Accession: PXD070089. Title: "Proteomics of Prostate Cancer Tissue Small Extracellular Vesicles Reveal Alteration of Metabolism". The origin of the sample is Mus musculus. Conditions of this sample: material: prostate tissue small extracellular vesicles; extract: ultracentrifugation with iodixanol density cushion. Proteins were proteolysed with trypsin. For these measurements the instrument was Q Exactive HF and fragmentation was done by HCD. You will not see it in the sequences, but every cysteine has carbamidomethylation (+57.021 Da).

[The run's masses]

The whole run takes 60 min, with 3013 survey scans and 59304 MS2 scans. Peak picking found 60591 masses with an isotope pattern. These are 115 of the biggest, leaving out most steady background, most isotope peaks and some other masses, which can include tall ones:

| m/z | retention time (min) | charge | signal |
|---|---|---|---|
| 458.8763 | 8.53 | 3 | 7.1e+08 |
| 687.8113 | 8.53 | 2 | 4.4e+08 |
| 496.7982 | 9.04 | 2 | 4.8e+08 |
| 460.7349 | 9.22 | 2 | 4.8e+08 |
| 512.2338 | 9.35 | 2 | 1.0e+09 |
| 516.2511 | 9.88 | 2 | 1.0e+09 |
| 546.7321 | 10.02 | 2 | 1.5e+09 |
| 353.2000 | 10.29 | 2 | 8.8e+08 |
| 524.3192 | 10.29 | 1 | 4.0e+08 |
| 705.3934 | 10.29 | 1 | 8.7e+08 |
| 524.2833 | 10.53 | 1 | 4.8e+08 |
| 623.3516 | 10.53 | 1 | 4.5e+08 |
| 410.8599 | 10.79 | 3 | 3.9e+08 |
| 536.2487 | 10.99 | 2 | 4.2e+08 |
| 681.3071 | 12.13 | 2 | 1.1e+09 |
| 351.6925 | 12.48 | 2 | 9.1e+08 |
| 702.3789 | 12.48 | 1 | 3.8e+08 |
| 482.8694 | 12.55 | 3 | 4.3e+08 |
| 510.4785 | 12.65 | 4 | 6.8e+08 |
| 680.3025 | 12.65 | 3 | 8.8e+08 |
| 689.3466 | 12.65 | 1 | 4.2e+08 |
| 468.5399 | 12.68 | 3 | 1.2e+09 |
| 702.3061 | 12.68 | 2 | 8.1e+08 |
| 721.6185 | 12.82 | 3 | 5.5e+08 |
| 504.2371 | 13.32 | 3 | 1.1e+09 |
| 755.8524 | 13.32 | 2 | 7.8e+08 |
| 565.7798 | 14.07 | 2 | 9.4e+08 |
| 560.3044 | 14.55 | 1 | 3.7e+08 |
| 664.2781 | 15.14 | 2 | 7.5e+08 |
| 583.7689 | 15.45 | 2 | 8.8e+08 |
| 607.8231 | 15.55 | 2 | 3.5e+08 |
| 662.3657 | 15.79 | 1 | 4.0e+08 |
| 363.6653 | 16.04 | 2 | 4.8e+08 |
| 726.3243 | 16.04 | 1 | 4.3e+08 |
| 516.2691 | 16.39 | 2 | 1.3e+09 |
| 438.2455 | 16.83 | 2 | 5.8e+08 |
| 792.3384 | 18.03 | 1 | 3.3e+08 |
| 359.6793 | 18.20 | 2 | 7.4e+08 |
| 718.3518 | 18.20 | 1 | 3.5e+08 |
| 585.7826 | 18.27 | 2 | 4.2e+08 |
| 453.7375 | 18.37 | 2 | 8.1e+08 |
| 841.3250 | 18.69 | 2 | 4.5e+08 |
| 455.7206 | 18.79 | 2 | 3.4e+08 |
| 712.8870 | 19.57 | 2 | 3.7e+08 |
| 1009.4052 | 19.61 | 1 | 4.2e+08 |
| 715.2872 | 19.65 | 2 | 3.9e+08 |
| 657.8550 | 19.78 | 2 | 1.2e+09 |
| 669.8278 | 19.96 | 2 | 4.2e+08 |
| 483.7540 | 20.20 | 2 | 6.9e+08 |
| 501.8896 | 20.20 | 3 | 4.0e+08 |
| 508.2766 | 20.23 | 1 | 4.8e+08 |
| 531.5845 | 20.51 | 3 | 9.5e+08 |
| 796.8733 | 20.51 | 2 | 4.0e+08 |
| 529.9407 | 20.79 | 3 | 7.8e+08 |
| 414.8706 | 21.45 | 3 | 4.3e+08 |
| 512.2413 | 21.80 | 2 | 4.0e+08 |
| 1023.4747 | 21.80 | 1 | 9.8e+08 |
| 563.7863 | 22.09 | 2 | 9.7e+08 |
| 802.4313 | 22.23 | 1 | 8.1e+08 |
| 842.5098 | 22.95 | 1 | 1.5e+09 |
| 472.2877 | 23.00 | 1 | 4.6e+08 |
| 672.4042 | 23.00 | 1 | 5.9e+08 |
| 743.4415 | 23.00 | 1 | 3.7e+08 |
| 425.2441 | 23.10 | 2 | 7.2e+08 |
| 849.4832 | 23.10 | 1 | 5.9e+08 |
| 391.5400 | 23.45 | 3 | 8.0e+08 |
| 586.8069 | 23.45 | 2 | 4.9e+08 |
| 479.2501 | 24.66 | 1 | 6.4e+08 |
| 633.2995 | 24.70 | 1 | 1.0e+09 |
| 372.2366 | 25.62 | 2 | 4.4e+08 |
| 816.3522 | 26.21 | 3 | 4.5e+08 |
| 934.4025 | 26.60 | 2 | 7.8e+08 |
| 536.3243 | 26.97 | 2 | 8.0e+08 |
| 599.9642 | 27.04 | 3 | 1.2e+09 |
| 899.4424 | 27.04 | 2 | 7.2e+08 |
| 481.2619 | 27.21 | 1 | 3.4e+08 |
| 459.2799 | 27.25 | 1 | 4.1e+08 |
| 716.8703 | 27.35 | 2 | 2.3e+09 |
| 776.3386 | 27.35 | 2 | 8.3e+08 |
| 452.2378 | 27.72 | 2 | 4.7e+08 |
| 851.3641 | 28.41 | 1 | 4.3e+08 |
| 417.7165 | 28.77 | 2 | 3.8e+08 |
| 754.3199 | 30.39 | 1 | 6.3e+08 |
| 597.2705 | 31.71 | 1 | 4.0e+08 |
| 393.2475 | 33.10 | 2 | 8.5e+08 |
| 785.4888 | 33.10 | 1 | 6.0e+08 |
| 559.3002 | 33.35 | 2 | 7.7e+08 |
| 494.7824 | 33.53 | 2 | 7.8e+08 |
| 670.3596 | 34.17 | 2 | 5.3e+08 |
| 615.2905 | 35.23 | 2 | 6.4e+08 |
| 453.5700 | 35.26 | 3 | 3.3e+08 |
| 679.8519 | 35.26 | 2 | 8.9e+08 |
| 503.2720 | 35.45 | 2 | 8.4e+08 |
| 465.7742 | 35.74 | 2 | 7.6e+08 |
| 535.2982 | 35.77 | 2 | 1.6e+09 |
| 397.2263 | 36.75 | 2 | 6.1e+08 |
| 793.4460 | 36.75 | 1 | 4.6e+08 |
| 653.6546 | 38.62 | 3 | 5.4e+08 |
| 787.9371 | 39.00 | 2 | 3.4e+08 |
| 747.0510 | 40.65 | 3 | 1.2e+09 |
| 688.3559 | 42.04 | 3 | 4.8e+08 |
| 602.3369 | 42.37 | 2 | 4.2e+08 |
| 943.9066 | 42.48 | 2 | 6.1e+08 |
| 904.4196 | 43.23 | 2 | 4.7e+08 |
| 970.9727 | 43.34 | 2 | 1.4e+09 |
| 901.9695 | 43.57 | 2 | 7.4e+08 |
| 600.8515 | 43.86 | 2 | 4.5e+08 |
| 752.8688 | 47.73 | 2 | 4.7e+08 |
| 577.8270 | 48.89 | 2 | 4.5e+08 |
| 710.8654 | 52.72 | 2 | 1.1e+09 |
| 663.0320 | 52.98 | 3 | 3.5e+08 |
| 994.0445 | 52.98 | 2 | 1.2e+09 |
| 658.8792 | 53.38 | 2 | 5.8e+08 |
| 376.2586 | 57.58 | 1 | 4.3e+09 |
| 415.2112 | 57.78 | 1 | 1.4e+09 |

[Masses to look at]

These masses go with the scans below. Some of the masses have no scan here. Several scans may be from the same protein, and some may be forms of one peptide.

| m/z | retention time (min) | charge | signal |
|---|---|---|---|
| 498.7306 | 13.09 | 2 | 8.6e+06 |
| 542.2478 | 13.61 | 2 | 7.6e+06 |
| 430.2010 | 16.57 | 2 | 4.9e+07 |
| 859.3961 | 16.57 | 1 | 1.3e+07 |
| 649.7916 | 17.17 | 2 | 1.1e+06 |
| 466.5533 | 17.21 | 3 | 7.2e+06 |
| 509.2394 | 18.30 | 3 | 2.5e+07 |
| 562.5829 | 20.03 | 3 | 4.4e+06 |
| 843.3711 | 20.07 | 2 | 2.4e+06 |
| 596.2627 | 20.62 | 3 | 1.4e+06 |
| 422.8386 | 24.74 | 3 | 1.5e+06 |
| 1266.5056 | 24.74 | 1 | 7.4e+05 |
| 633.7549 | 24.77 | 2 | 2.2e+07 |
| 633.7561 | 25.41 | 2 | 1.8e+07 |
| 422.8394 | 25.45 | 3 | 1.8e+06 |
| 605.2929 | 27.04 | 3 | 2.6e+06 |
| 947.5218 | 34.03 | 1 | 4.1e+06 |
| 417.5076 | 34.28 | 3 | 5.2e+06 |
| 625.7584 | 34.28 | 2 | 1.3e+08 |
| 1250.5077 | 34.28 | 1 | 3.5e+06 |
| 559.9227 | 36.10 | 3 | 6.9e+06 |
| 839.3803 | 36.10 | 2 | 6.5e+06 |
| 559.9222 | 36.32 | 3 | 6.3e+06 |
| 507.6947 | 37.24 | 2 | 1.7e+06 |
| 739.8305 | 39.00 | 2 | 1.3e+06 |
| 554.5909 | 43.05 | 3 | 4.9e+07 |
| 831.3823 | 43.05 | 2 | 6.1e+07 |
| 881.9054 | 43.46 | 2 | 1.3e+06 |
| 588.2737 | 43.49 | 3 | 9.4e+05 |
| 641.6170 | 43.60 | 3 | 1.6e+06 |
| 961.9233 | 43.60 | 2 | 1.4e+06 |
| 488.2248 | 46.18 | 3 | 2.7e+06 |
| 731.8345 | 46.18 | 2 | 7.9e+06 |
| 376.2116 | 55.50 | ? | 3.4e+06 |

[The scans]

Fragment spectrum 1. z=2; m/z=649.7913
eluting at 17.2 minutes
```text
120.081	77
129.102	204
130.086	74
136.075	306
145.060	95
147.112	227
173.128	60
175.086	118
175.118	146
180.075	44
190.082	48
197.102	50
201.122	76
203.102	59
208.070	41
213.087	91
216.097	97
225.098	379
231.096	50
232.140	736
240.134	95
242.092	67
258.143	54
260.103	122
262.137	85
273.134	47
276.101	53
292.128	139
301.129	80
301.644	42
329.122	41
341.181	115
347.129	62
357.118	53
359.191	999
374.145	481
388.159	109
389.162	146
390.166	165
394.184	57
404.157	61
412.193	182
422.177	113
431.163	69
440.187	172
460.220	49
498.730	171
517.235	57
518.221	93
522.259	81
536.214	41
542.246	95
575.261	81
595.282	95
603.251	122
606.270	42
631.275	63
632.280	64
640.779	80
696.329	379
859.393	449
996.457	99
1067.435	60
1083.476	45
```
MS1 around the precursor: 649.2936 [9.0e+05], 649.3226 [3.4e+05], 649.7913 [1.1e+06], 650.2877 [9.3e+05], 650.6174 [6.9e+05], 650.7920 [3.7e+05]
Peptide call: SGASHYTTFDGR - confident
Source protein: Mucin-2 (Fcgbpl1, E9PVG8)
Fragment assignments: y2 = 232.140, y7 = 859.393, y6 = 696.329, imm. Y = 136.075, a5 = 412.193, b5 = 440.187, y8^2+ = 498.730, y1 = 175.118, b6 = 603.251, b5-H2O = 422.177, int(SHY) = 388.159, y8 = 996.457, b3 = 216.097, y9^2+ = 542.246, y5 = 595.282, b2 = 145.060, prec-H2O^2+ = 640.779, imm. F = 120.081, b10 = 1067.435, y9 = 1083.476, y11^2+ = 606.270

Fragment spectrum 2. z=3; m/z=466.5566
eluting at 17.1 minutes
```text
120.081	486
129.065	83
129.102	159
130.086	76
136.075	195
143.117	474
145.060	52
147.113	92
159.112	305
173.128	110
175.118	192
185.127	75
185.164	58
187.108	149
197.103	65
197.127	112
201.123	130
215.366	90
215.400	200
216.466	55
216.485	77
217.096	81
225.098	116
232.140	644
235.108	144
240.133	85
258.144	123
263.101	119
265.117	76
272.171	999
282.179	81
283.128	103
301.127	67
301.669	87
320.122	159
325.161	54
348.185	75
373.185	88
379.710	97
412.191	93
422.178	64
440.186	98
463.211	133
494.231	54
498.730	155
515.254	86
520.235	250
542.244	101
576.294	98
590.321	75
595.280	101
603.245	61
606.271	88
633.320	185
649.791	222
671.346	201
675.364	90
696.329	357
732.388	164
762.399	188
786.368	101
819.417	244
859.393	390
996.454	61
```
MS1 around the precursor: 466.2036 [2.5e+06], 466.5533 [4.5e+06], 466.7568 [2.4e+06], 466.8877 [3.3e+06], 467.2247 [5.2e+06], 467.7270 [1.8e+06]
Compared with scan 1, the neutral mass is about 99.08 Da heavier. Recurring here: that scan's y2, y5, y6, y7, y8, y8^2+, y9^2+ and y11^2+.
Peptide call: VSGASHYTTFDGR - probable
Source protein: Mucin-2 (Fcgbpl1, E9PVG8)
Fragment assignments: y2 = 232.140, imm. F = 120.081, y7 = 859.393, y6 = 696.329, a2 = 159.112, y12^2+ = 649.791, imm. Y = 136.075, y1 = 175.118, int(FDG) = 320.122, y8^2+ = 498.730, b2 = 187.108, y9^2+ = 542.244, y5 = 595.280, y11^2+ = 606.271, y8 = 996.454, y4 = 494.231

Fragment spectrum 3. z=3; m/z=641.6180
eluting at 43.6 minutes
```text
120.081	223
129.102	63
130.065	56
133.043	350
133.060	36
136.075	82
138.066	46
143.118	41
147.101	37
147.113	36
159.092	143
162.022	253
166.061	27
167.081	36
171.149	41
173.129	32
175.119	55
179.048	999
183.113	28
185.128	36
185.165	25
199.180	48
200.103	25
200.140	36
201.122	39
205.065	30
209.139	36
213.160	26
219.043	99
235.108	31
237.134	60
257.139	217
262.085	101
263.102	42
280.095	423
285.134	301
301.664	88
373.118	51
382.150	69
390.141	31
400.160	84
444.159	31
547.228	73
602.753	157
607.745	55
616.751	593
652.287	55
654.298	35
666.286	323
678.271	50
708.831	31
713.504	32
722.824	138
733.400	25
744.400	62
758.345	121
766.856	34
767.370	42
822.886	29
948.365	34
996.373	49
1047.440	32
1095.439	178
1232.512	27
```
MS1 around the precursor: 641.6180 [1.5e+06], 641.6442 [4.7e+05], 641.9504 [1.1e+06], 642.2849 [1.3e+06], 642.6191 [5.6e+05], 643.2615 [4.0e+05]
Peptide call: HFDFMGTCVHVLAQTC - confident
Source protein: Mucin-2 (Fcgbpl1, E9PVG8)
Fragment assignments: y1 = 179.048, b10^2+ = 616.751, y2 = 280.095, imm. C(cam) = 133.043, b11^2+ = 666.286, b2 = 285.134, imm. F = 120.081, a2 = 257.139, b9 = 1095.439, b12^2+ = 722.824, b13^2+ = 758.345, y2-H2O = 262.085, b3 = 400.160, b4 = 547.228, b3-H2O = 382.150, int(VH) = 237.134, b10-H2O^2+ = 607.745, b5 = 678.271, b8 = 996.373, int(FD) = 263.102, int(LA) = 185.128, int(VH-CO) = 209.139, int(FD-CO) = 235.108, y3-H2O = 390.141, int(VL) = 213.160, int(AQ) = 200.103, int(VL-CO) = 185.165

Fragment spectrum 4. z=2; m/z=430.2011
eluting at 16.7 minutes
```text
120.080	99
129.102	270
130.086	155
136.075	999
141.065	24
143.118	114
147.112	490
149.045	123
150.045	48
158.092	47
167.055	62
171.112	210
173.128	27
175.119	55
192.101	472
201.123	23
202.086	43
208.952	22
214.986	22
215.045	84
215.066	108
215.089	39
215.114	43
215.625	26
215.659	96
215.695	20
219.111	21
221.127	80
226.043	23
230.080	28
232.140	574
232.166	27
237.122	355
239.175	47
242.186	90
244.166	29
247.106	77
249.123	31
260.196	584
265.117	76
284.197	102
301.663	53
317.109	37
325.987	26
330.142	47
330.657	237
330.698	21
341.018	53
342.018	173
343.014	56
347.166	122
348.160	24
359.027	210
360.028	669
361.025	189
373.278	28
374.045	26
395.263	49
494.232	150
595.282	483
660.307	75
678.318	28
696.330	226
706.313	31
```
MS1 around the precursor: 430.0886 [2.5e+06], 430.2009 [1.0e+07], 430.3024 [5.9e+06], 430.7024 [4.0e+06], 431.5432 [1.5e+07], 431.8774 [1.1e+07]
Against scan 1, this peptide measures about 439.18 Da lighter. The peaks in common include scan 1's y1, y2, y5 and y6.
Peptide call: YTTFDGR - confident
Source protein: Mucin-2 (Fcgbpl1, E9PVG8)
Fragment assignments: imm. Y = 136.075, y2 = 232.140, y5 = 595.282, a2 = 237.122, y6 = 696.330, y4 = 494.232, y3 = 347.166, imm. F = 120.080, b2-H2O = 247.106, b2 = 265.117, y1 = 175.119, y1-NH3 = 158.092, y3-NH3 = 330.142, y2-NH3 = 215.114, y6-H2O = 678.318

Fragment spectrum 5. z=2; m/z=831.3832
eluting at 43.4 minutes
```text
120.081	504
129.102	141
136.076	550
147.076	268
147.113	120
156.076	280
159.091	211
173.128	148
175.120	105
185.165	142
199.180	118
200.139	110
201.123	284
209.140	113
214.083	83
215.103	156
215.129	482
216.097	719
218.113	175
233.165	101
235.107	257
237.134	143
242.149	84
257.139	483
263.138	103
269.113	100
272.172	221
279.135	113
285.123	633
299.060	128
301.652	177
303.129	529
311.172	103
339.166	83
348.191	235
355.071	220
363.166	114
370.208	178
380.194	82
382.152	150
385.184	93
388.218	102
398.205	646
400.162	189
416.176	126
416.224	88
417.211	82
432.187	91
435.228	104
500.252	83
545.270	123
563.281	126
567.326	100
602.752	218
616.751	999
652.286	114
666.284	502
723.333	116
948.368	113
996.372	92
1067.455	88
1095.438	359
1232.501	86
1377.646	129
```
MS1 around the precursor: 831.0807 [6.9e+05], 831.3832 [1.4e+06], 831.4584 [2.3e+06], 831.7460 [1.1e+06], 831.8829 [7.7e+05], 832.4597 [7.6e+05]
Against scan 3, the neutral mass is about 261.08 Da lighter. The peaks in common include scan 3's b3, b8, b9, b10^2+ and b11^2+.
Peptide call: HFDFMGTCVHVLAQ - confident
Source protein: Mucin-2 (Fcgbpl1, E9PVG8)
Fragment assignments: b10^2+ = 616.751, imm. F = 120.081, b11^2+ = 666.284, a2 = 257.139, b9 = 1095.438, y1 = 147.076, b3 = 400.162, y2 = 218.113, b3-H2O = 382.152, y12 = 1377.646, y5 = 567.326, b8 = 996.372, b10 = 1232.501

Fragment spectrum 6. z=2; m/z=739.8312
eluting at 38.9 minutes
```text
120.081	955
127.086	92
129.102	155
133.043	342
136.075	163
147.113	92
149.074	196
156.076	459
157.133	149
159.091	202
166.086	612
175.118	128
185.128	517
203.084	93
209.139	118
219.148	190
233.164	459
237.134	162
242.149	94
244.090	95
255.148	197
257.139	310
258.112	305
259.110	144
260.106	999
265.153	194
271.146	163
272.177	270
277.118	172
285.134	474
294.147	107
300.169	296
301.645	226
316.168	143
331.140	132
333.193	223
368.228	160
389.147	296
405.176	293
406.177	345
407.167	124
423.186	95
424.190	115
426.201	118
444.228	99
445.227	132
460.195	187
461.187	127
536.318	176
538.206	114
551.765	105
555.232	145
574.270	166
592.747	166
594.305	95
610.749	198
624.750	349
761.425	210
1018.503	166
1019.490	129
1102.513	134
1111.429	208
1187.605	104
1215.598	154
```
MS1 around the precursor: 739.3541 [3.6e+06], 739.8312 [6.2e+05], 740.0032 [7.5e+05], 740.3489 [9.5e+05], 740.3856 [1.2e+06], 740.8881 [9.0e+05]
Peptide call: no confident match

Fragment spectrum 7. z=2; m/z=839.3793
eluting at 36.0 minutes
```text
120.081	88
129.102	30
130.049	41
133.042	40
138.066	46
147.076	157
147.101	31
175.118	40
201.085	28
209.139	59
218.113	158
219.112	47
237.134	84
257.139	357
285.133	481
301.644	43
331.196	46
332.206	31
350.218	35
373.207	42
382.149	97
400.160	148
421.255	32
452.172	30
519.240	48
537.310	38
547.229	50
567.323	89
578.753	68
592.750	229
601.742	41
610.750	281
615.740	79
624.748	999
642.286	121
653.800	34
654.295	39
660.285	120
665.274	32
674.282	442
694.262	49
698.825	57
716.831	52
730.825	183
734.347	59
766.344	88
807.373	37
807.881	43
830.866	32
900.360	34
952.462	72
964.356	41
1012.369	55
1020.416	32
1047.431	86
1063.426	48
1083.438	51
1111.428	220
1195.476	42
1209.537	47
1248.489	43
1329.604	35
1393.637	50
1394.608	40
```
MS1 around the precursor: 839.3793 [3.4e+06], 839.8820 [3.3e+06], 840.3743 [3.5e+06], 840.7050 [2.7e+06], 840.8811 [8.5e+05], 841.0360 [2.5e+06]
Against scan 5, the neutral mass is about 15.99 Da heavier. Recurring here: that scan's b3, y1, y2 and y5. Shifted by that mass, divided by the ion's charge: that scan's b8 to 1012.369, b9 to 1111.428, b10 to 1248.489, b10^2+ to 624.748, b11^2+ to 674.282.
Peptide call: HFDFM[Oxidation]GTCVHVLAQ - confident
Source protein: Mucin-2 (Fcgbpl1, E9PVG8)
Fragment assignments: b10^2+ = 624.748, b2 = 285.133, b11^2+ = 674.282, a2 = 257.139, b9 = 1111.428, b12^2+ = 730.825, y2 = 218.113, y1 = 147.076, b3 = 400.160, b3-H2O = 382.149, y5 = 567.323, imm. F = 120.081, b13^2+ = 766.344, b9-CH4SO = 1047.431, int(VH) = 237.134, b10-H2O^2+ = 615.740, int(VH-CO) = 209.139, b8 = 1012.369, a9 = 1083.438, b4 = 547.229, b5 = 694.262, y3 = 331.196, b10 = 1248.489, prec-CH4SO^2+ isotope = 807.881, y1-NH3 = 130.049, imm. C(cam) = 133.042, prec-CH4SO^2+ = 807.373, int(HVL) = 350.218, b11-H2O^2+ = 665.274, prec-NH3^2+ = 830.866, int(HVLA) = 421.255, y2-NH3 = 201.085

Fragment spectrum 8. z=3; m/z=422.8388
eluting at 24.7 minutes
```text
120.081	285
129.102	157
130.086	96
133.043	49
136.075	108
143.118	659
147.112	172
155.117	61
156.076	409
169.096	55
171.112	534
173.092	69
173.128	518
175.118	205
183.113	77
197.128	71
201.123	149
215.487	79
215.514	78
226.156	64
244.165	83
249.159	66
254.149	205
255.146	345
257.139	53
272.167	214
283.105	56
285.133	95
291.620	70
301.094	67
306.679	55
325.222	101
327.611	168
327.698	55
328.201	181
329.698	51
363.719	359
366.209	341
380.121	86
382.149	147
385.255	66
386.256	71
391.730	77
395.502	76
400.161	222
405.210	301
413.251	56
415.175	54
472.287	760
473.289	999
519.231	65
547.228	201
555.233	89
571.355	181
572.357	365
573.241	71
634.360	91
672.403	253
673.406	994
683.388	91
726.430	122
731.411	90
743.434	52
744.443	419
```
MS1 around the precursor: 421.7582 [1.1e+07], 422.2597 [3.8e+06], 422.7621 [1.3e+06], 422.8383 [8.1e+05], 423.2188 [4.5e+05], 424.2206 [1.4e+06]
Relative to scan 7, the neutral mass is about 411.25 Da lighter. Recurring here: that scan's b2, b3 and b4. Shifted by that mass: scan 7's y5 to 156.076 (y1 here).
Peptide call: HFDFM[Oxidation]GTCVH - confident
Source protein: Mucin-2 (Fcgbpl1, E9PVG8)
Fragment assignments: y1 = 156.076, y2 = 255.146, imm. F = 120.081, b3 = 400.161, b4 = 547.228, b3-H2O = 382.149, b2 = 285.133, y5-H2O = 555.233, y5 = 573.241, a4 = 519.231, y3 = 415.175, a2 = 257.139, imm. C(cam) = 133.043

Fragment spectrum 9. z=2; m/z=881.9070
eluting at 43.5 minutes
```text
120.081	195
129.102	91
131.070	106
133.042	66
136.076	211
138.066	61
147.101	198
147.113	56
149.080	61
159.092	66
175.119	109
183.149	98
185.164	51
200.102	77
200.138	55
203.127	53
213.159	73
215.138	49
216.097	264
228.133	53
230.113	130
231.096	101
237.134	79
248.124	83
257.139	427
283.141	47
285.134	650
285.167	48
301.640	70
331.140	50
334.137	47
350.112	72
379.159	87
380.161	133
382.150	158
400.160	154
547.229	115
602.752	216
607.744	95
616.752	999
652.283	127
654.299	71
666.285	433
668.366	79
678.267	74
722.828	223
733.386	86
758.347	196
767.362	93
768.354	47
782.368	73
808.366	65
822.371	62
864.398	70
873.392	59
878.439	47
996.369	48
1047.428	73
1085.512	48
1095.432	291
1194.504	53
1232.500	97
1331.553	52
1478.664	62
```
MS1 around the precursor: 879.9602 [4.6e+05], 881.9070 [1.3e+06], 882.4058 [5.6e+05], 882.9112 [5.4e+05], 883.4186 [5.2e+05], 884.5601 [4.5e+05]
Relative to scan 5, the neutral mass is about 101.05 Da heavier. Shared peaks include that scan's b3, b8, b9, b10, b10^2+ and b11^2+. Shifted by that mass: that scan's y1 to 248.124 (y2 here), y5 to 668.366 (y6 here), y12 to 1478.664 (y13 here).
Peptide call: HFDFMGTCVHVLAQT - confident
Source protein: Mucin-2 (Fcgbpl1, E9PVG8)
Fragment assignments: b10^2+ = 616.752, b2 = 285.134, b11^2+ = 666.285, a2 = 257.139, b9 = 1095.432, b12^2+ = 722.828, b13^2+ = 758.347, imm. F = 120.081, b3-H2O = 382.150, b3 = 400.160, y2-H2O = 230.113, b4 = 547.229, y2-NH3 = 231.096, b10 = 1232.500, b10-H2O^2+ = 607.744, y2 = 248.124, int(VH) = 237.134, y6 = 668.366, int(AQ) = 200.102, b5 = 678.267, int(VL) = 213.159, imm. C(cam) = 133.042, y13 = 1478.664, b14^2+ = 822.371, prec-NH3^2+ = 873.392, b11 = 1331.553, int(VL-CO) = 185.164, b8 = 996.369

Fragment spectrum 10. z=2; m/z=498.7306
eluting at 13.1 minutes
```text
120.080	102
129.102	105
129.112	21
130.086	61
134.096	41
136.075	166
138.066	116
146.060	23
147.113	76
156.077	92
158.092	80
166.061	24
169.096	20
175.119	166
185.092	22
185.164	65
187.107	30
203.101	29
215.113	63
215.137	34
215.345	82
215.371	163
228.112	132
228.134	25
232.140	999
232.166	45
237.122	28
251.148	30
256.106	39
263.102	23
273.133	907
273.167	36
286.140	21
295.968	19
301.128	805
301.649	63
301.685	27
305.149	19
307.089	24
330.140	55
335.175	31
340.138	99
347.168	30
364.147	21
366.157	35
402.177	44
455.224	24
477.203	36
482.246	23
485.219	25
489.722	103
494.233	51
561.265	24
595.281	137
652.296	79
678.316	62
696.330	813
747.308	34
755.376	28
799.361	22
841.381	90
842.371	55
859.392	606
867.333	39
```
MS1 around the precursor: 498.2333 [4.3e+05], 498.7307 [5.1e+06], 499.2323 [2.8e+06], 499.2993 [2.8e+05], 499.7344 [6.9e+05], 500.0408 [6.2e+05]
Against scan 4, the neutral mass is about 137.06 Da heavier. Shared peaks include that scan's y1, y2, y3, y4, y5 and y6. Moved by the same mass: scan 4's b2 to 402.177 (b3 here).
Peptide call: HYTTFDGR - confident
Source protein: Mucin-2 (Fcgbpl1, E9PVG8)
Fragment assignments: y2 = 232.140, a2 = 273.133, y6 = 696.330, b2 = 301.128, y7 = 859.392, imm. Y = 136.075, y1 = 175.119, y5 = 595.281, prec-H2O^2+ = 489.722, imm. F = 120.080, y7-H2O = 841.381, y1-NH3 = 158.092, y2-NH3 = 215.113, y6-H2O = 678.316, y7-NH3 = 842.371, y3-NH3 = 330.140, y4 = 494.233, b3 = 402.177, y4-NH3 = 477.203, b6-H2O = 747.308, y3 = 347.168, int(TT) = 203.101, int(FD) = 263.102, int(TT-H2O) = 185.092, imm. R = 129.112, int(TFD) = 364.147

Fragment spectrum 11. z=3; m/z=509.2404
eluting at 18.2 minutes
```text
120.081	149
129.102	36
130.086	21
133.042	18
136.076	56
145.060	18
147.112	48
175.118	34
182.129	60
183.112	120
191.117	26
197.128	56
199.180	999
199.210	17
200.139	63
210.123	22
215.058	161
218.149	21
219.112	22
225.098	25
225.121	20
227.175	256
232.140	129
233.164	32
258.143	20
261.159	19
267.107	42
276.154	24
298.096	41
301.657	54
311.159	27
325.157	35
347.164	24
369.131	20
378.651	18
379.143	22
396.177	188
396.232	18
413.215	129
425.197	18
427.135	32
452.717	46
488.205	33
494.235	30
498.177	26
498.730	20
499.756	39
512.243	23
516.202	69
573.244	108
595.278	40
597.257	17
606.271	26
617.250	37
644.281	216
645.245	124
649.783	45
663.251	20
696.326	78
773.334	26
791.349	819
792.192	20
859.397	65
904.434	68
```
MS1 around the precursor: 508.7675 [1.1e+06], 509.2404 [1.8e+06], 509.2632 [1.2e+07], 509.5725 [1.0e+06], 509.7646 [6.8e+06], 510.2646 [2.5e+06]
Relative to scan 2, the neutral mass is about 128.05 Da heavier. The peaks in common include scan 2's y2, y4, y5, y6, y7, y8^2+, y11^2+ and y12^2+.
Peptide call: QVSGASHYTTFDGR - confident
Source protein: Mucin-2 (Fcgbpl1, E9PVG8)
Fragment assignments: imm. F = 120.081, y2 = 232.140, y6 = 696.326, y7 = 859.397, a2 = 200.139, imm. Y = 136.076, y12^2+ = 649.783, y5 = 595.278, b7-H2O^2+ = 325.157, y1 = 175.118, y4 = 494.235, y11^2+ = 606.271, y3 = 347.164, b6-H2O = 512.243, b2-H2O = 210.123, y8^2+ = 498.730, y11-H2O^2+ = 597.257

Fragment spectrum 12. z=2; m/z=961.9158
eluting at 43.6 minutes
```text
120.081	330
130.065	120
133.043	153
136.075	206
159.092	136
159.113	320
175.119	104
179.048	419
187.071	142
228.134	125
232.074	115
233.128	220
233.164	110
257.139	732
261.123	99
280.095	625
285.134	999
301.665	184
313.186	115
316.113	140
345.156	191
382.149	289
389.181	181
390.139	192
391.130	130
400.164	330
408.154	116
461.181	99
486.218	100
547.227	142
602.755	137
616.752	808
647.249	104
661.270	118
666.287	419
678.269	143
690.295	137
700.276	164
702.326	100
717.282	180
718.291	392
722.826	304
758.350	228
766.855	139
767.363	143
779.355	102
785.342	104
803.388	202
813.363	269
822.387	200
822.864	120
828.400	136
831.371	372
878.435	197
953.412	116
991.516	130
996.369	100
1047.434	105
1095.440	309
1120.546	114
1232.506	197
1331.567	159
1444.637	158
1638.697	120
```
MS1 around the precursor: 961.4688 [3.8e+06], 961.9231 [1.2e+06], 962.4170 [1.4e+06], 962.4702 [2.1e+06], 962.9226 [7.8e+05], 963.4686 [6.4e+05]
The same neutral mass as scan 3, at another charge and at about the same time. The peaks in common include that scan's b8, b9, b10^2+, b11^2+, b12^2+, b13^2+, y1 and y2.
Peptide call: HFDFMGTCVHVLAQTC - probable
Source protein: Mucin-2 (Fcgbpl1, E9PVG8)
Fragment assignments: b2 = 285.134, b10^2+ = 616.752, a2 = 257.139, y2 = 280.095, y1 = 179.048, b11^2+ = 666.287, imm. F = 120.081, b3 = 400.164, b9 = 1095.440, b12^2+ = 722.826, b3-H2O = 382.149, b14-H2O^2+ = 813.363, b13^2+ = 758.350, b14^2+ = 822.387, b10 = 1232.506, y3-H2O = 390.139, b6-H2O = 717.282, b11 = 1331.567, b12 = 1444.637, imm. C(cam) = 133.043, b5 = 678.269, b4 = 547.227, y7 = 828.400, y3-NH3 = 391.130, y14 = 1638.697, prec-NH3^2+ = 953.412, y3 = 408.154, int(LAQ) = 313.186, b8 = 996.369, y4-H2O = 461.181

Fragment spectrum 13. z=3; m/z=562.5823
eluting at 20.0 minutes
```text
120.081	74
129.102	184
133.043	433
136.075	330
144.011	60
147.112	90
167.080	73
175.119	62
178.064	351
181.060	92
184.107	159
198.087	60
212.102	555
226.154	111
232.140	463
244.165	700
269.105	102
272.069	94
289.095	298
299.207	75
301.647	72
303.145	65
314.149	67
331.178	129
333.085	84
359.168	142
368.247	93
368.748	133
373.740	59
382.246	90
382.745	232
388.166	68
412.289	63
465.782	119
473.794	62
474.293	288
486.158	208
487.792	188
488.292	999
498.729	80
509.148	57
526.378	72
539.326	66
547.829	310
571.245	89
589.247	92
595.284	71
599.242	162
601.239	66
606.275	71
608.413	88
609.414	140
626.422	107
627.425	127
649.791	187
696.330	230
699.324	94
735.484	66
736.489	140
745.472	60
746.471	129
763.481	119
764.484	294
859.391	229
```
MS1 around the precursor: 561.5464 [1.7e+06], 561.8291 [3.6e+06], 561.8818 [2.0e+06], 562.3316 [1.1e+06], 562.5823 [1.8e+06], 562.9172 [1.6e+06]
Compared with scan 11, this peptide measures about 160.03 Da heavier. Shared peaks include scan 11's y1, y2, y5, y6, y7, y8^2+, y11^2+ and y12^2+.
Peptide call: CQVSGASHYTTFDGR - confident
Source protein: Mucin-2 (Fcgbpl1, E9PVG8)
Fragment assignments: y2 = 232.140, a1 = 133.043, imm. Y = 136.075, b2 = 289.095, y6 = 696.330, y7 = 859.391, y12^2+ = 649.791, y13^2+ = 699.324, b2-NH3 = 272.069, y8^2+ = 498.729, imm. F = 120.081, y5 = 595.284, y11^2+ = 606.275, b3 = 388.166, y1 = 175.119

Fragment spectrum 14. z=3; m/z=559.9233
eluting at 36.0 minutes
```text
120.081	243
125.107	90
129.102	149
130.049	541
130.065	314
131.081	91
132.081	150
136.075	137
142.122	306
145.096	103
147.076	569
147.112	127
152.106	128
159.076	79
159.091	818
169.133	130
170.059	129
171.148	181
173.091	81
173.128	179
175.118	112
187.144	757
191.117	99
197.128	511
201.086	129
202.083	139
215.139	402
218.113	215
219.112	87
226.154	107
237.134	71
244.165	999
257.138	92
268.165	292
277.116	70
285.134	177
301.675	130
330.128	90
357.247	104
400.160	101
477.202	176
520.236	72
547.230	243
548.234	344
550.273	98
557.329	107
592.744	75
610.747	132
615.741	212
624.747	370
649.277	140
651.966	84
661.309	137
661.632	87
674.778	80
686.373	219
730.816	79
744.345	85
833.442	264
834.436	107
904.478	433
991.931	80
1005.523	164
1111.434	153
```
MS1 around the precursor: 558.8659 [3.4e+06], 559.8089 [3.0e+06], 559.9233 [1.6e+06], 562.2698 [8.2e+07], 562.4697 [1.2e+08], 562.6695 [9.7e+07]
The same neutral mass as scan 7, in a different charge state and at about the same time. Shared peaks include that scan's b2, b3, b4, b9, b10^2+, b12^2+, y1 and y2.
Peptide call: HFDFM[Oxidation]GTCVHVLAQ - confident
Source protein: Mucin-2 (Fcgbpl1, E9PVG8)
Fragment assignments: y1 = 147.076, y1-NH3 = 130.049, b10^2+ = 624.747, imm. F = 120.081, b4 = 547.230, y2 = 218.113, b10-H2O^2+ = 615.741, b2 = 285.134, b9 = 1111.434, y2-NH3 = 201.086, b3 = 400.160, a2 = 257.138, b12^2+ = 730.816

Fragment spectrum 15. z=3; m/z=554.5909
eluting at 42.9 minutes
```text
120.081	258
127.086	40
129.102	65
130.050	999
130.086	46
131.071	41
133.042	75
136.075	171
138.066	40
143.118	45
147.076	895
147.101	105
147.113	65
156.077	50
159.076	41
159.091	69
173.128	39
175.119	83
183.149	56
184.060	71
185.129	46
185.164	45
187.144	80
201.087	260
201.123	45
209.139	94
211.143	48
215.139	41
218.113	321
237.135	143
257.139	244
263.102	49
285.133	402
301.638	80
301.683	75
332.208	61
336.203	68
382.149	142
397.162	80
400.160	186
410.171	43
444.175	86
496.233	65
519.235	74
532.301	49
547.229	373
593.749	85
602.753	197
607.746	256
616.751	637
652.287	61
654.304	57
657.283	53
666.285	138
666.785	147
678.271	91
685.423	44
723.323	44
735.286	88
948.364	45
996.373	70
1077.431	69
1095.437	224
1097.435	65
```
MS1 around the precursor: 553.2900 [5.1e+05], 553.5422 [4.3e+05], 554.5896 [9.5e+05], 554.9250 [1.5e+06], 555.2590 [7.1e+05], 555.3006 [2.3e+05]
The same neutral mass as scan 5, in a different charge state and at about the same time. The peaks in common include scan 5's b3, b8, b9, b10^2+, b11^2+, y1 and y2.
Peptide call: HFDFMGTCVHVLAQ - confident
Source protein: Mucin-2 (Fcgbpl1, E9PVG8)
Fragment assignments: y1-NH3 = 130.050, y1 = 147.076, b10^2+ = 616.751, b2 = 285.133, b4 = 547.229, y2 = 218.113, y2-NH3 = 201.087, imm. F = 120.081, b10-H2O^2+ = 607.746, a2 = 257.139, b9 = 1095.437, b3 = 400.160, b11^2+ isotope = 666.785, int(VH) = 237.135, b3-H2O = 382.149, b11^2+ = 666.285, int(VH-CO) = 209.139, b5 = 678.271, b6 = 735.286, int(CVH) = 397.162, imm. C(cam) = 133.042, a4 = 519.235, b8 = 996.373, b9-H2O = 1077.431, int(VHV) = 336.203, int(CVHV) = 496.233, b11-H2O^2+ = 657.283, int(FD) = 263.102, int(LA) = 185.129, int(FDF) = 410.171, int(GT) = 159.076

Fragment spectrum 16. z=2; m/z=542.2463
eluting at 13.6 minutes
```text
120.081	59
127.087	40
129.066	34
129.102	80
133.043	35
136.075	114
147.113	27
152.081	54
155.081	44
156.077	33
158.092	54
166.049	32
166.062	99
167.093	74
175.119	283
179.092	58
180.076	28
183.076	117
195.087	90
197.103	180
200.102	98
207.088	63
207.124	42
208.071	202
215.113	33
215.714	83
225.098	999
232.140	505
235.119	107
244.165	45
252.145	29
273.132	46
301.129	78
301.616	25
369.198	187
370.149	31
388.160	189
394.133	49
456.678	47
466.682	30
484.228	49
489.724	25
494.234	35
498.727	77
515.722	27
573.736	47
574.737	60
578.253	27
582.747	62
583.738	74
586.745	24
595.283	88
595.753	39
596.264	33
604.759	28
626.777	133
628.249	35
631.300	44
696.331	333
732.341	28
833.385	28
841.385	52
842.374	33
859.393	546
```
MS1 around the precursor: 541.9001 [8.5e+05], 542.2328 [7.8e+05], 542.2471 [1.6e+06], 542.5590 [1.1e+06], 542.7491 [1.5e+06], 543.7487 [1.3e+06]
Against scan 10, this peptide measures about 87.03 Da heavier. Recurring here: scan 10's y1, y2, y4, y5, y6 and y7. Moved by the same mass: that scan's b2 to 388.160 (b3 here).
Peptide call: SHYTTFDGR - confident
Source protein: Mucin-2 (Fcgbpl1, E9PVG8)
Fragment assignments: b2 = 225.098, y7 = 859.393, y2 = 232.140, y6 = 696.331, y1 = 175.119, b3 = 388.160, a2 = 197.103, imm. Y = 136.075, y5 = 595.283, int(HY) = 301.129, y8^2+ = 498.727, b2-H2O = 207.088, imm. F = 120.081, y1-NH3 = 158.092, y7-H2O = 841.385, int(HY-CO) = 273.132, y4 = 494.234, y7-NH3 = 842.374, y2-NH3 = 215.113, b3-H2O = 370.149, y5-NH3 = 578.253, y8-H2O^2+ = 489.724

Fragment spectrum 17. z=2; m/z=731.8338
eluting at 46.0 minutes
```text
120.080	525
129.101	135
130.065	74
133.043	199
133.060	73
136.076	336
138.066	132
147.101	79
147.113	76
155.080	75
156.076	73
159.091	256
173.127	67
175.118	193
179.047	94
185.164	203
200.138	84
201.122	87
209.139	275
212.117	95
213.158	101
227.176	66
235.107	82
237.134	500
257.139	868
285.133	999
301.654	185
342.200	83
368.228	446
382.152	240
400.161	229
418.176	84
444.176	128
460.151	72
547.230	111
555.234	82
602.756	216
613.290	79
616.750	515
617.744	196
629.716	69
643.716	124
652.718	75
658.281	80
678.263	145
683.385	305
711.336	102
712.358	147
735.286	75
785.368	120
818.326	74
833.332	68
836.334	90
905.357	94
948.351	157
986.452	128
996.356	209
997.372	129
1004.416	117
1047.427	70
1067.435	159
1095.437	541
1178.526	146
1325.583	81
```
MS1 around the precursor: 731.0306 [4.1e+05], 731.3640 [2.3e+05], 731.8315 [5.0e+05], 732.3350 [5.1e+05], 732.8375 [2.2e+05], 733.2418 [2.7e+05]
Compared with scan 15, this peptide measures about 199.10 Da lighter. Recurring here: that scan's b2, b3, b4, b5, b6, b8, b9 and b10^2+.
Peptide call: HFDFMGTCVHVL - confident
Source protein: Mucin-2 (Fcgbpl1, E9PVG8)
Fragment assignments: b2 = 285.133, a2 = 257.139, b9 = 1095.437, imm. F = 120.080, b10^2+ = 616.750, int(VH) = 237.134, y3 = 368.228, int(VH-CO) = 209.139, b3-H2O = 382.152, b3 = 400.161, b8 = 996.356, imm. C(cam) = 133.043, a9 = 1067.435, y10 = 1178.526, b5 = 678.263, b4 = 547.230, y2-H2O = 213.158, b7 = 836.334, int(GTCV) = 418.176, y11 = 1325.583, b6 = 735.286, b7-H2O = 818.326

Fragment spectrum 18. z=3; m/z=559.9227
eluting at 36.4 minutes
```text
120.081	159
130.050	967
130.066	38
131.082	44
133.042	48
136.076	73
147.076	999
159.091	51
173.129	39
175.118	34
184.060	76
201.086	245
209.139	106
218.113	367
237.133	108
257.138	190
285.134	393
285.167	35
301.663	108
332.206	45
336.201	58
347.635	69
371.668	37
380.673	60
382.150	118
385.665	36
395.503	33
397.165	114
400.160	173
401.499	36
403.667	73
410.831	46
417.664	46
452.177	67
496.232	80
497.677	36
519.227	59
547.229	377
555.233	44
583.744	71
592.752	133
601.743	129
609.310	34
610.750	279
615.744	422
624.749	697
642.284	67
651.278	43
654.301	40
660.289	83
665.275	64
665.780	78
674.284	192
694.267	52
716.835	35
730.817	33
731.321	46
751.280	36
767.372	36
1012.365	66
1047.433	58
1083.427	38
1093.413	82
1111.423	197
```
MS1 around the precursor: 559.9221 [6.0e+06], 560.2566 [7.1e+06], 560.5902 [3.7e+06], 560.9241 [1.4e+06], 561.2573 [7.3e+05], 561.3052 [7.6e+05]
Same precursor as scan 14 and at about the same time. Recurring here: that scan's b2, b3, b4, b9, b10^2+, b12^2+, y1 and y2.
Peptide call: HFDFM[Oxidation]GTCVHVLAQ - confident
Source protein: Mucin-2 (Fcgbpl1, E9PVG8)
Fragment assignments: y1 = 147.076, y1-NH3 = 130.050, b10^2+ = 624.749, b10-H2O^2+ = 615.744, b2 = 285.134, b4 = 547.229, y2 = 218.113, y2-NH3 = 201.086, b9 = 1111.423, b11^2+ = 674.284, a2 = 257.138, b3 = 400.160, imm. F = 120.081, b3-H2O = 382.150, int(CVH) = 397.165, int(VH) = 237.133, int(VH-CO) = 209.139, b9-H2O = 1093.413, int(CVHV) = 496.232, b11-H2O^2+ isotope = 665.780, b5^2+ = 347.635, b8 = 1012.365, b11-H2O^2+ = 665.275, b9-CH4SO = 1047.433, int(VHV) = 336.201, b5 = 694.267, imm. C(cam) = 133.042, b12^2+ isotope = 731.321, b7-H2O^2+ = 417.664, b8-H2O^2+ = 497.677, b6 = 751.280, b12^2+ = 730.817

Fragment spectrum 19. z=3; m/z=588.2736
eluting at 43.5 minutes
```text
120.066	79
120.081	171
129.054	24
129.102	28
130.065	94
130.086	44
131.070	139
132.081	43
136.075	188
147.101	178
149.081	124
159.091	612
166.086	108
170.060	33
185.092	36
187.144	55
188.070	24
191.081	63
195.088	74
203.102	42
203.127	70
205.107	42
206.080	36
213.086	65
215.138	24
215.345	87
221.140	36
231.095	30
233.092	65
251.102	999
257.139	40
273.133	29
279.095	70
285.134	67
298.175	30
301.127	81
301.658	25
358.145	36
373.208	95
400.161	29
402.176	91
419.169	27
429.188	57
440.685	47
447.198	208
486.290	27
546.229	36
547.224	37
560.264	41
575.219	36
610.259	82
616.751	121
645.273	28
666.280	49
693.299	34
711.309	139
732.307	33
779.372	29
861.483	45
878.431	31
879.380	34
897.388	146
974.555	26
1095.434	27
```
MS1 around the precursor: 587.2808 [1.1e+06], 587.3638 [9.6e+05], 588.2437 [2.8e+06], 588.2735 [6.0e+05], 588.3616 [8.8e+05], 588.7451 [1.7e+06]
The same neutral mass as scan 9, at another charge and at about the same time. The peaks in common include scan 9's b2, b3, b4, b9, b10^2+ and b11^2+.
Peptide call: HFDFMGTCVHVLAQT - likely
Source protein: Mucin-2 (Fcgbpl1, E9PVG8), if the peptide is right
Fragment assignments: imm. F = 120.081, b10^2+ = 616.751, y1 = 120.066, b2 = 285.134, b11^2+ = 666.280, a2 = 257.139, b4 = 547.224, y2-NH3 = 231.095, b3 = 400.161, b9 = 1095.434

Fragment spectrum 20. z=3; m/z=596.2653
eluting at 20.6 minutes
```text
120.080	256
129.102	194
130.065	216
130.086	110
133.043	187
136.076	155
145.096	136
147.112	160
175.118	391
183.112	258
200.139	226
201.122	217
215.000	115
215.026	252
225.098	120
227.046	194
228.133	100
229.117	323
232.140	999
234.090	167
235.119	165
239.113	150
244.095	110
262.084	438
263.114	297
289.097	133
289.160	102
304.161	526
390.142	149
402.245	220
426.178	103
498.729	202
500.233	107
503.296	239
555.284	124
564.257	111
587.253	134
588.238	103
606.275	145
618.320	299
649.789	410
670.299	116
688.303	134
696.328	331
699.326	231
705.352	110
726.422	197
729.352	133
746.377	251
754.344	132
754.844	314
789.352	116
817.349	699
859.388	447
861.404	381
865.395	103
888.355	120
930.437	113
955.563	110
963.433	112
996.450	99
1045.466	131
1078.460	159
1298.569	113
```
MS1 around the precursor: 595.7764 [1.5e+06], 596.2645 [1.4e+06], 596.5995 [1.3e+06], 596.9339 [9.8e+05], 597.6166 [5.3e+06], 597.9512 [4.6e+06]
Relative to scan 13, the neutral mass is about 101.05 Da heavier. Shared peaks include that scan's y1, y2, y6, y7, y8^2+, y11^2+, y12^2+ and y13^2+. Moved by the same mass: scan 13's b2 to 390.142 (b3 here).
Peptide call: TCQVSGASHYTTFDGR - confident
Source protein: Mucin-2 (Fcgbpl1, E9PVG8)
Fragment assignments: y2 = 232.140, y7 = 859.388, b2 = 262.084, y12^2+ = 649.789, y1 = 175.118, y6 = 696.328, y14-NH3^2+ = 754.844, imm. F = 120.080, y13^2+ = 699.326, y8^2+ = 498.729, imm. C(cam) = 133.043, a2 = 234.090, imm. Y = 136.076, b3 = 390.142, y11^2+ = 606.275, y14-H2O^2+ = 754.344, y12 = 1298.569, b11-NH3^2+ = 588.238, y8 = 996.450

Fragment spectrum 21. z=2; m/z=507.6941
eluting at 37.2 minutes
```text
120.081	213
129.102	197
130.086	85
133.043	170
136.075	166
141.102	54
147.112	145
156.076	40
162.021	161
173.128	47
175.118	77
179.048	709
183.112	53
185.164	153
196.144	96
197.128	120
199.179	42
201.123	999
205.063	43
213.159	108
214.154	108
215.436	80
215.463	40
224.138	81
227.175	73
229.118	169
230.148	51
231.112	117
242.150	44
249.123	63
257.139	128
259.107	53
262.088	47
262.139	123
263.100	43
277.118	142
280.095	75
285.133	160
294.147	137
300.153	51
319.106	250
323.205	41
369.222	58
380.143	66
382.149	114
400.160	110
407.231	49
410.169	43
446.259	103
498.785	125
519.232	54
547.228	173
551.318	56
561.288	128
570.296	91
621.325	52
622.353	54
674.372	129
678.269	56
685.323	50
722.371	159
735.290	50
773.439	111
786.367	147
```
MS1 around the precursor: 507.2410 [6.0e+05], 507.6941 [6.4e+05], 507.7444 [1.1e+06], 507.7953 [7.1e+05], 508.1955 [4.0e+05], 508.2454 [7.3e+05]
Against scan 17, this peptide measures about 448.28 Da lighter. Recurring here: scan 17's b2, b3, b4, b5 and b6.
Peptide call: HFDFMGTC - confident
Source protein: Mucin-2 (Fcgbpl1, E9PVG8)
Fragment assignments: y1 = 179.048, y3-H2O = 319.106, imm. F = 120.081, b4 = 547.228, imm. C(cam) = 133.043, b2 = 285.133, a2 = 257.139, b3-H2O = 382.149, b3 = 400.160, y2 = 280.095, b5 = 678.269, a4 = 519.232, b6 = 735.290, y2-H2O = 262.088, int(FDF) = 410.169

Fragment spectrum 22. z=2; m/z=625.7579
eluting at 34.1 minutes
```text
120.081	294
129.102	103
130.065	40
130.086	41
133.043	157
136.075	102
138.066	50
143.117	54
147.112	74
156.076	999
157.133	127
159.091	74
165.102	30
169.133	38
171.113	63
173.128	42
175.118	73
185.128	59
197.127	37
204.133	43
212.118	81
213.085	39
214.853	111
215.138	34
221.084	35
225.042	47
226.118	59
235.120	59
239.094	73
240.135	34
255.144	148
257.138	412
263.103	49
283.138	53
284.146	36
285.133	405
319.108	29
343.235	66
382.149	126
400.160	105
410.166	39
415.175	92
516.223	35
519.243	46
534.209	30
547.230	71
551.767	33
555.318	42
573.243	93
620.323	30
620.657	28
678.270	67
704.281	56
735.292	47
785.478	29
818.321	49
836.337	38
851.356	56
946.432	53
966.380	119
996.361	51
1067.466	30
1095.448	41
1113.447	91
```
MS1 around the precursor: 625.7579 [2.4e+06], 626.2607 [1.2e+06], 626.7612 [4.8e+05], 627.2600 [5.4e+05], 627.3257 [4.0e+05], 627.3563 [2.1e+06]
Compared with scan 8, this peptide measures about 15.99 Da lighter. Shared peaks include scan 8's b2, b3, b4, y1, y2, y3 and y5.
Peptide call: HFDFMGTCVH - confident
Source protein: Mucin-2 (Fcgbpl1, E9PVG8)
Fragment assignments: y1 = 156.076, a2 = 257.138, b2 = 285.133, imm. F = 120.081, imm. C(cam) = 133.043, y2 = 255.144, b3-H2O = 382.149, y8 = 966.380, b3 = 400.160, y5 = 573.243, y3 = 415.175, y9 = 1113.447, b4 = 547.230, b5 = 678.270, y7 = 851.356, y6 = 704.281, b8 = 996.361, y1-H2O = 138.066, b7-H2O = 818.321, int(FD) = 263.103, b6 = 735.292, b9 = 1095.448, int(FDF) = 410.166, b7 = 836.337, y4 = 516.223, int(GTC) = 319.108

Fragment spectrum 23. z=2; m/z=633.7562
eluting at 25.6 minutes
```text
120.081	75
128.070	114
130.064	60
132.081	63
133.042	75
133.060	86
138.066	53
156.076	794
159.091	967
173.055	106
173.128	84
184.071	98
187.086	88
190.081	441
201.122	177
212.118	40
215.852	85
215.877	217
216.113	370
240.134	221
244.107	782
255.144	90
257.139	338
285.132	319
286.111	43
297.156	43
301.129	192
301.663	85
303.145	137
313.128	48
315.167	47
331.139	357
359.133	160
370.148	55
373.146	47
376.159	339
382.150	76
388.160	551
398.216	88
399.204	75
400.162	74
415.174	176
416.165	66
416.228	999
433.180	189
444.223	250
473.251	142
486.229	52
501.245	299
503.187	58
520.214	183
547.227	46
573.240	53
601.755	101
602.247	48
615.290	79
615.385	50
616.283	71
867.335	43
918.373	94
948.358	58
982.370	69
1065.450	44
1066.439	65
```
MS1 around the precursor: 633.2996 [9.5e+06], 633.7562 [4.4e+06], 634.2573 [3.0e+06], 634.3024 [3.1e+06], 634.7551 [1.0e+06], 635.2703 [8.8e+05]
Same neutral mass as scan 8, in a different charge state. Shared peaks include scan 8's b2, b3, b4, y1, y2, y3 and y5.
Peptide call: HFDFM[Oxidation]GTCVH - confident
Source protein: Mucin-2 (Fcgbpl1, E9PVG8)
Fragment assignments: y1 = 156.076, a2 = 257.139, b2 = 285.132, y3 = 415.174, prec-CH4SO^2+ = 601.755, y8-CH4SO = 918.373, y2 = 255.144, b3-H2O = 382.150, imm. C(cam) = 133.042, imm. F = 120.081, b3 = 400.162, y8 = 982.370, b8-CH4SO = 948.358, y5 = 573.240, y1-H2O = 138.066, b4 = 547.227, y7 = 867.335

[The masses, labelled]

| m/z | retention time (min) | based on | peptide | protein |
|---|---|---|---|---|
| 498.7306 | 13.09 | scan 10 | HYTTFDGR | Fcgbpl1 |
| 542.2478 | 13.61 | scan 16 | SHYTTFDGR | Fcgbpl1 |
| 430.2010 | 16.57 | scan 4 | YTTFDGR | Fcgbpl1 |
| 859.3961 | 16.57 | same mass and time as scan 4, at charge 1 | YTTFDGR | Fcgbpl1 |
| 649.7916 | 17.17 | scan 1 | SGASHYTTFDGR | Fcgbpl1 |
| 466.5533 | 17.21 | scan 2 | VSGASHYTTFDGR | Fcgbpl1 |
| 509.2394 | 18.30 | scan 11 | QVSGASHYTTFDGR | Fcgbpl1 |
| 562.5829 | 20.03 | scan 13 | CQVSGASHYTTFDGR | Fcgbpl1 |
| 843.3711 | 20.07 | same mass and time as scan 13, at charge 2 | CQVSGASHYTTFDGR | Fcgbpl1 |
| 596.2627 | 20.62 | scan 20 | TCQVSGASHYTTFDGR | Fcgbpl1 |
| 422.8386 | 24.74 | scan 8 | HFDFM[Oxidation]GTCVH | Fcgbpl1 |
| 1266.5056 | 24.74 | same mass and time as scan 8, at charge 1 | HFDFM[Oxidation]GTCVH | Fcgbpl1 |
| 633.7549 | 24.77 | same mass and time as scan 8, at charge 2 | HFDFM[Oxidation]GTCVH | Fcgbpl1 |
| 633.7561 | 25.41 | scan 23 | HFDFM[Oxidation]GTCVH | Fcgbpl1 |
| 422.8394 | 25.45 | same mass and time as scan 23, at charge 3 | HFDFM[Oxidation]GTCVH | Fcgbpl1 |
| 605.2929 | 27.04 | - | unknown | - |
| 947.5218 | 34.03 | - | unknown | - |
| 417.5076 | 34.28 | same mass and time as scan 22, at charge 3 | HFDFMGTCVH | Fcgbpl1 |
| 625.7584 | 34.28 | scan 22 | HFDFMGTCVH | Fcgbpl1 |
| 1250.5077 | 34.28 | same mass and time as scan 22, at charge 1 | HFDFMGTCVH | Fcgbpl1 |
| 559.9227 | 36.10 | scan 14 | HFDFM[Oxidation]GTCVHVLAQ | Fcgbpl1 |
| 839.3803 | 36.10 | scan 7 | HFDFM[Oxidation]GTCVHVLAQ | Fcgbpl1 |
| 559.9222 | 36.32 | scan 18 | HFDFM[Oxidation]GTCVHVLAQ | Fcgbpl1 |
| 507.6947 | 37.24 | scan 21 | HFDFMGTC | Fcgbpl1 |
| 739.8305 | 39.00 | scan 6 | unknown | - |
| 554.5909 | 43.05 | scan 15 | HFDFMGTCVHVLAQ | Fcgbpl1 |
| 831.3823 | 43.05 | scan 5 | HFDFMGTCVHVLAQ | Fcgbpl1 |
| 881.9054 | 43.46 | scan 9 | HFDFMGTCVHVLAQT | Fcgbpl1 |
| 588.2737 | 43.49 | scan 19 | HFDFMGTCVHVLAQT (uncertain) | Fcgbpl1, if the peptide is right |
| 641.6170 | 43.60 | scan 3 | HFDFMGTCVHVLAQTC | Fcgbpl1 |
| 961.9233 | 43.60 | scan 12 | HFDFMGTCVHVLAQTC | Fcgbpl1 |
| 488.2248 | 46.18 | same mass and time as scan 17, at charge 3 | HFDFMGTCVHVL | Fcgbpl1 |
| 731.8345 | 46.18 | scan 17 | HFDFMGTCVHVL | Fcgbpl1 |
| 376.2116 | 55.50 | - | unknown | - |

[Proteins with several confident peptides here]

- Scans 1, 2, 3, 4, 5, 7, 8, 9, 10, 11, 12, 13, 14, 15, 16, 17, 18, 20, 21, 22 and 23: 14 peptides of Mucin-2 (Fcgbpl1, E9PVG8). These scans cover residues 833-864 of its 2581 residues. Scan 19 may belong here too.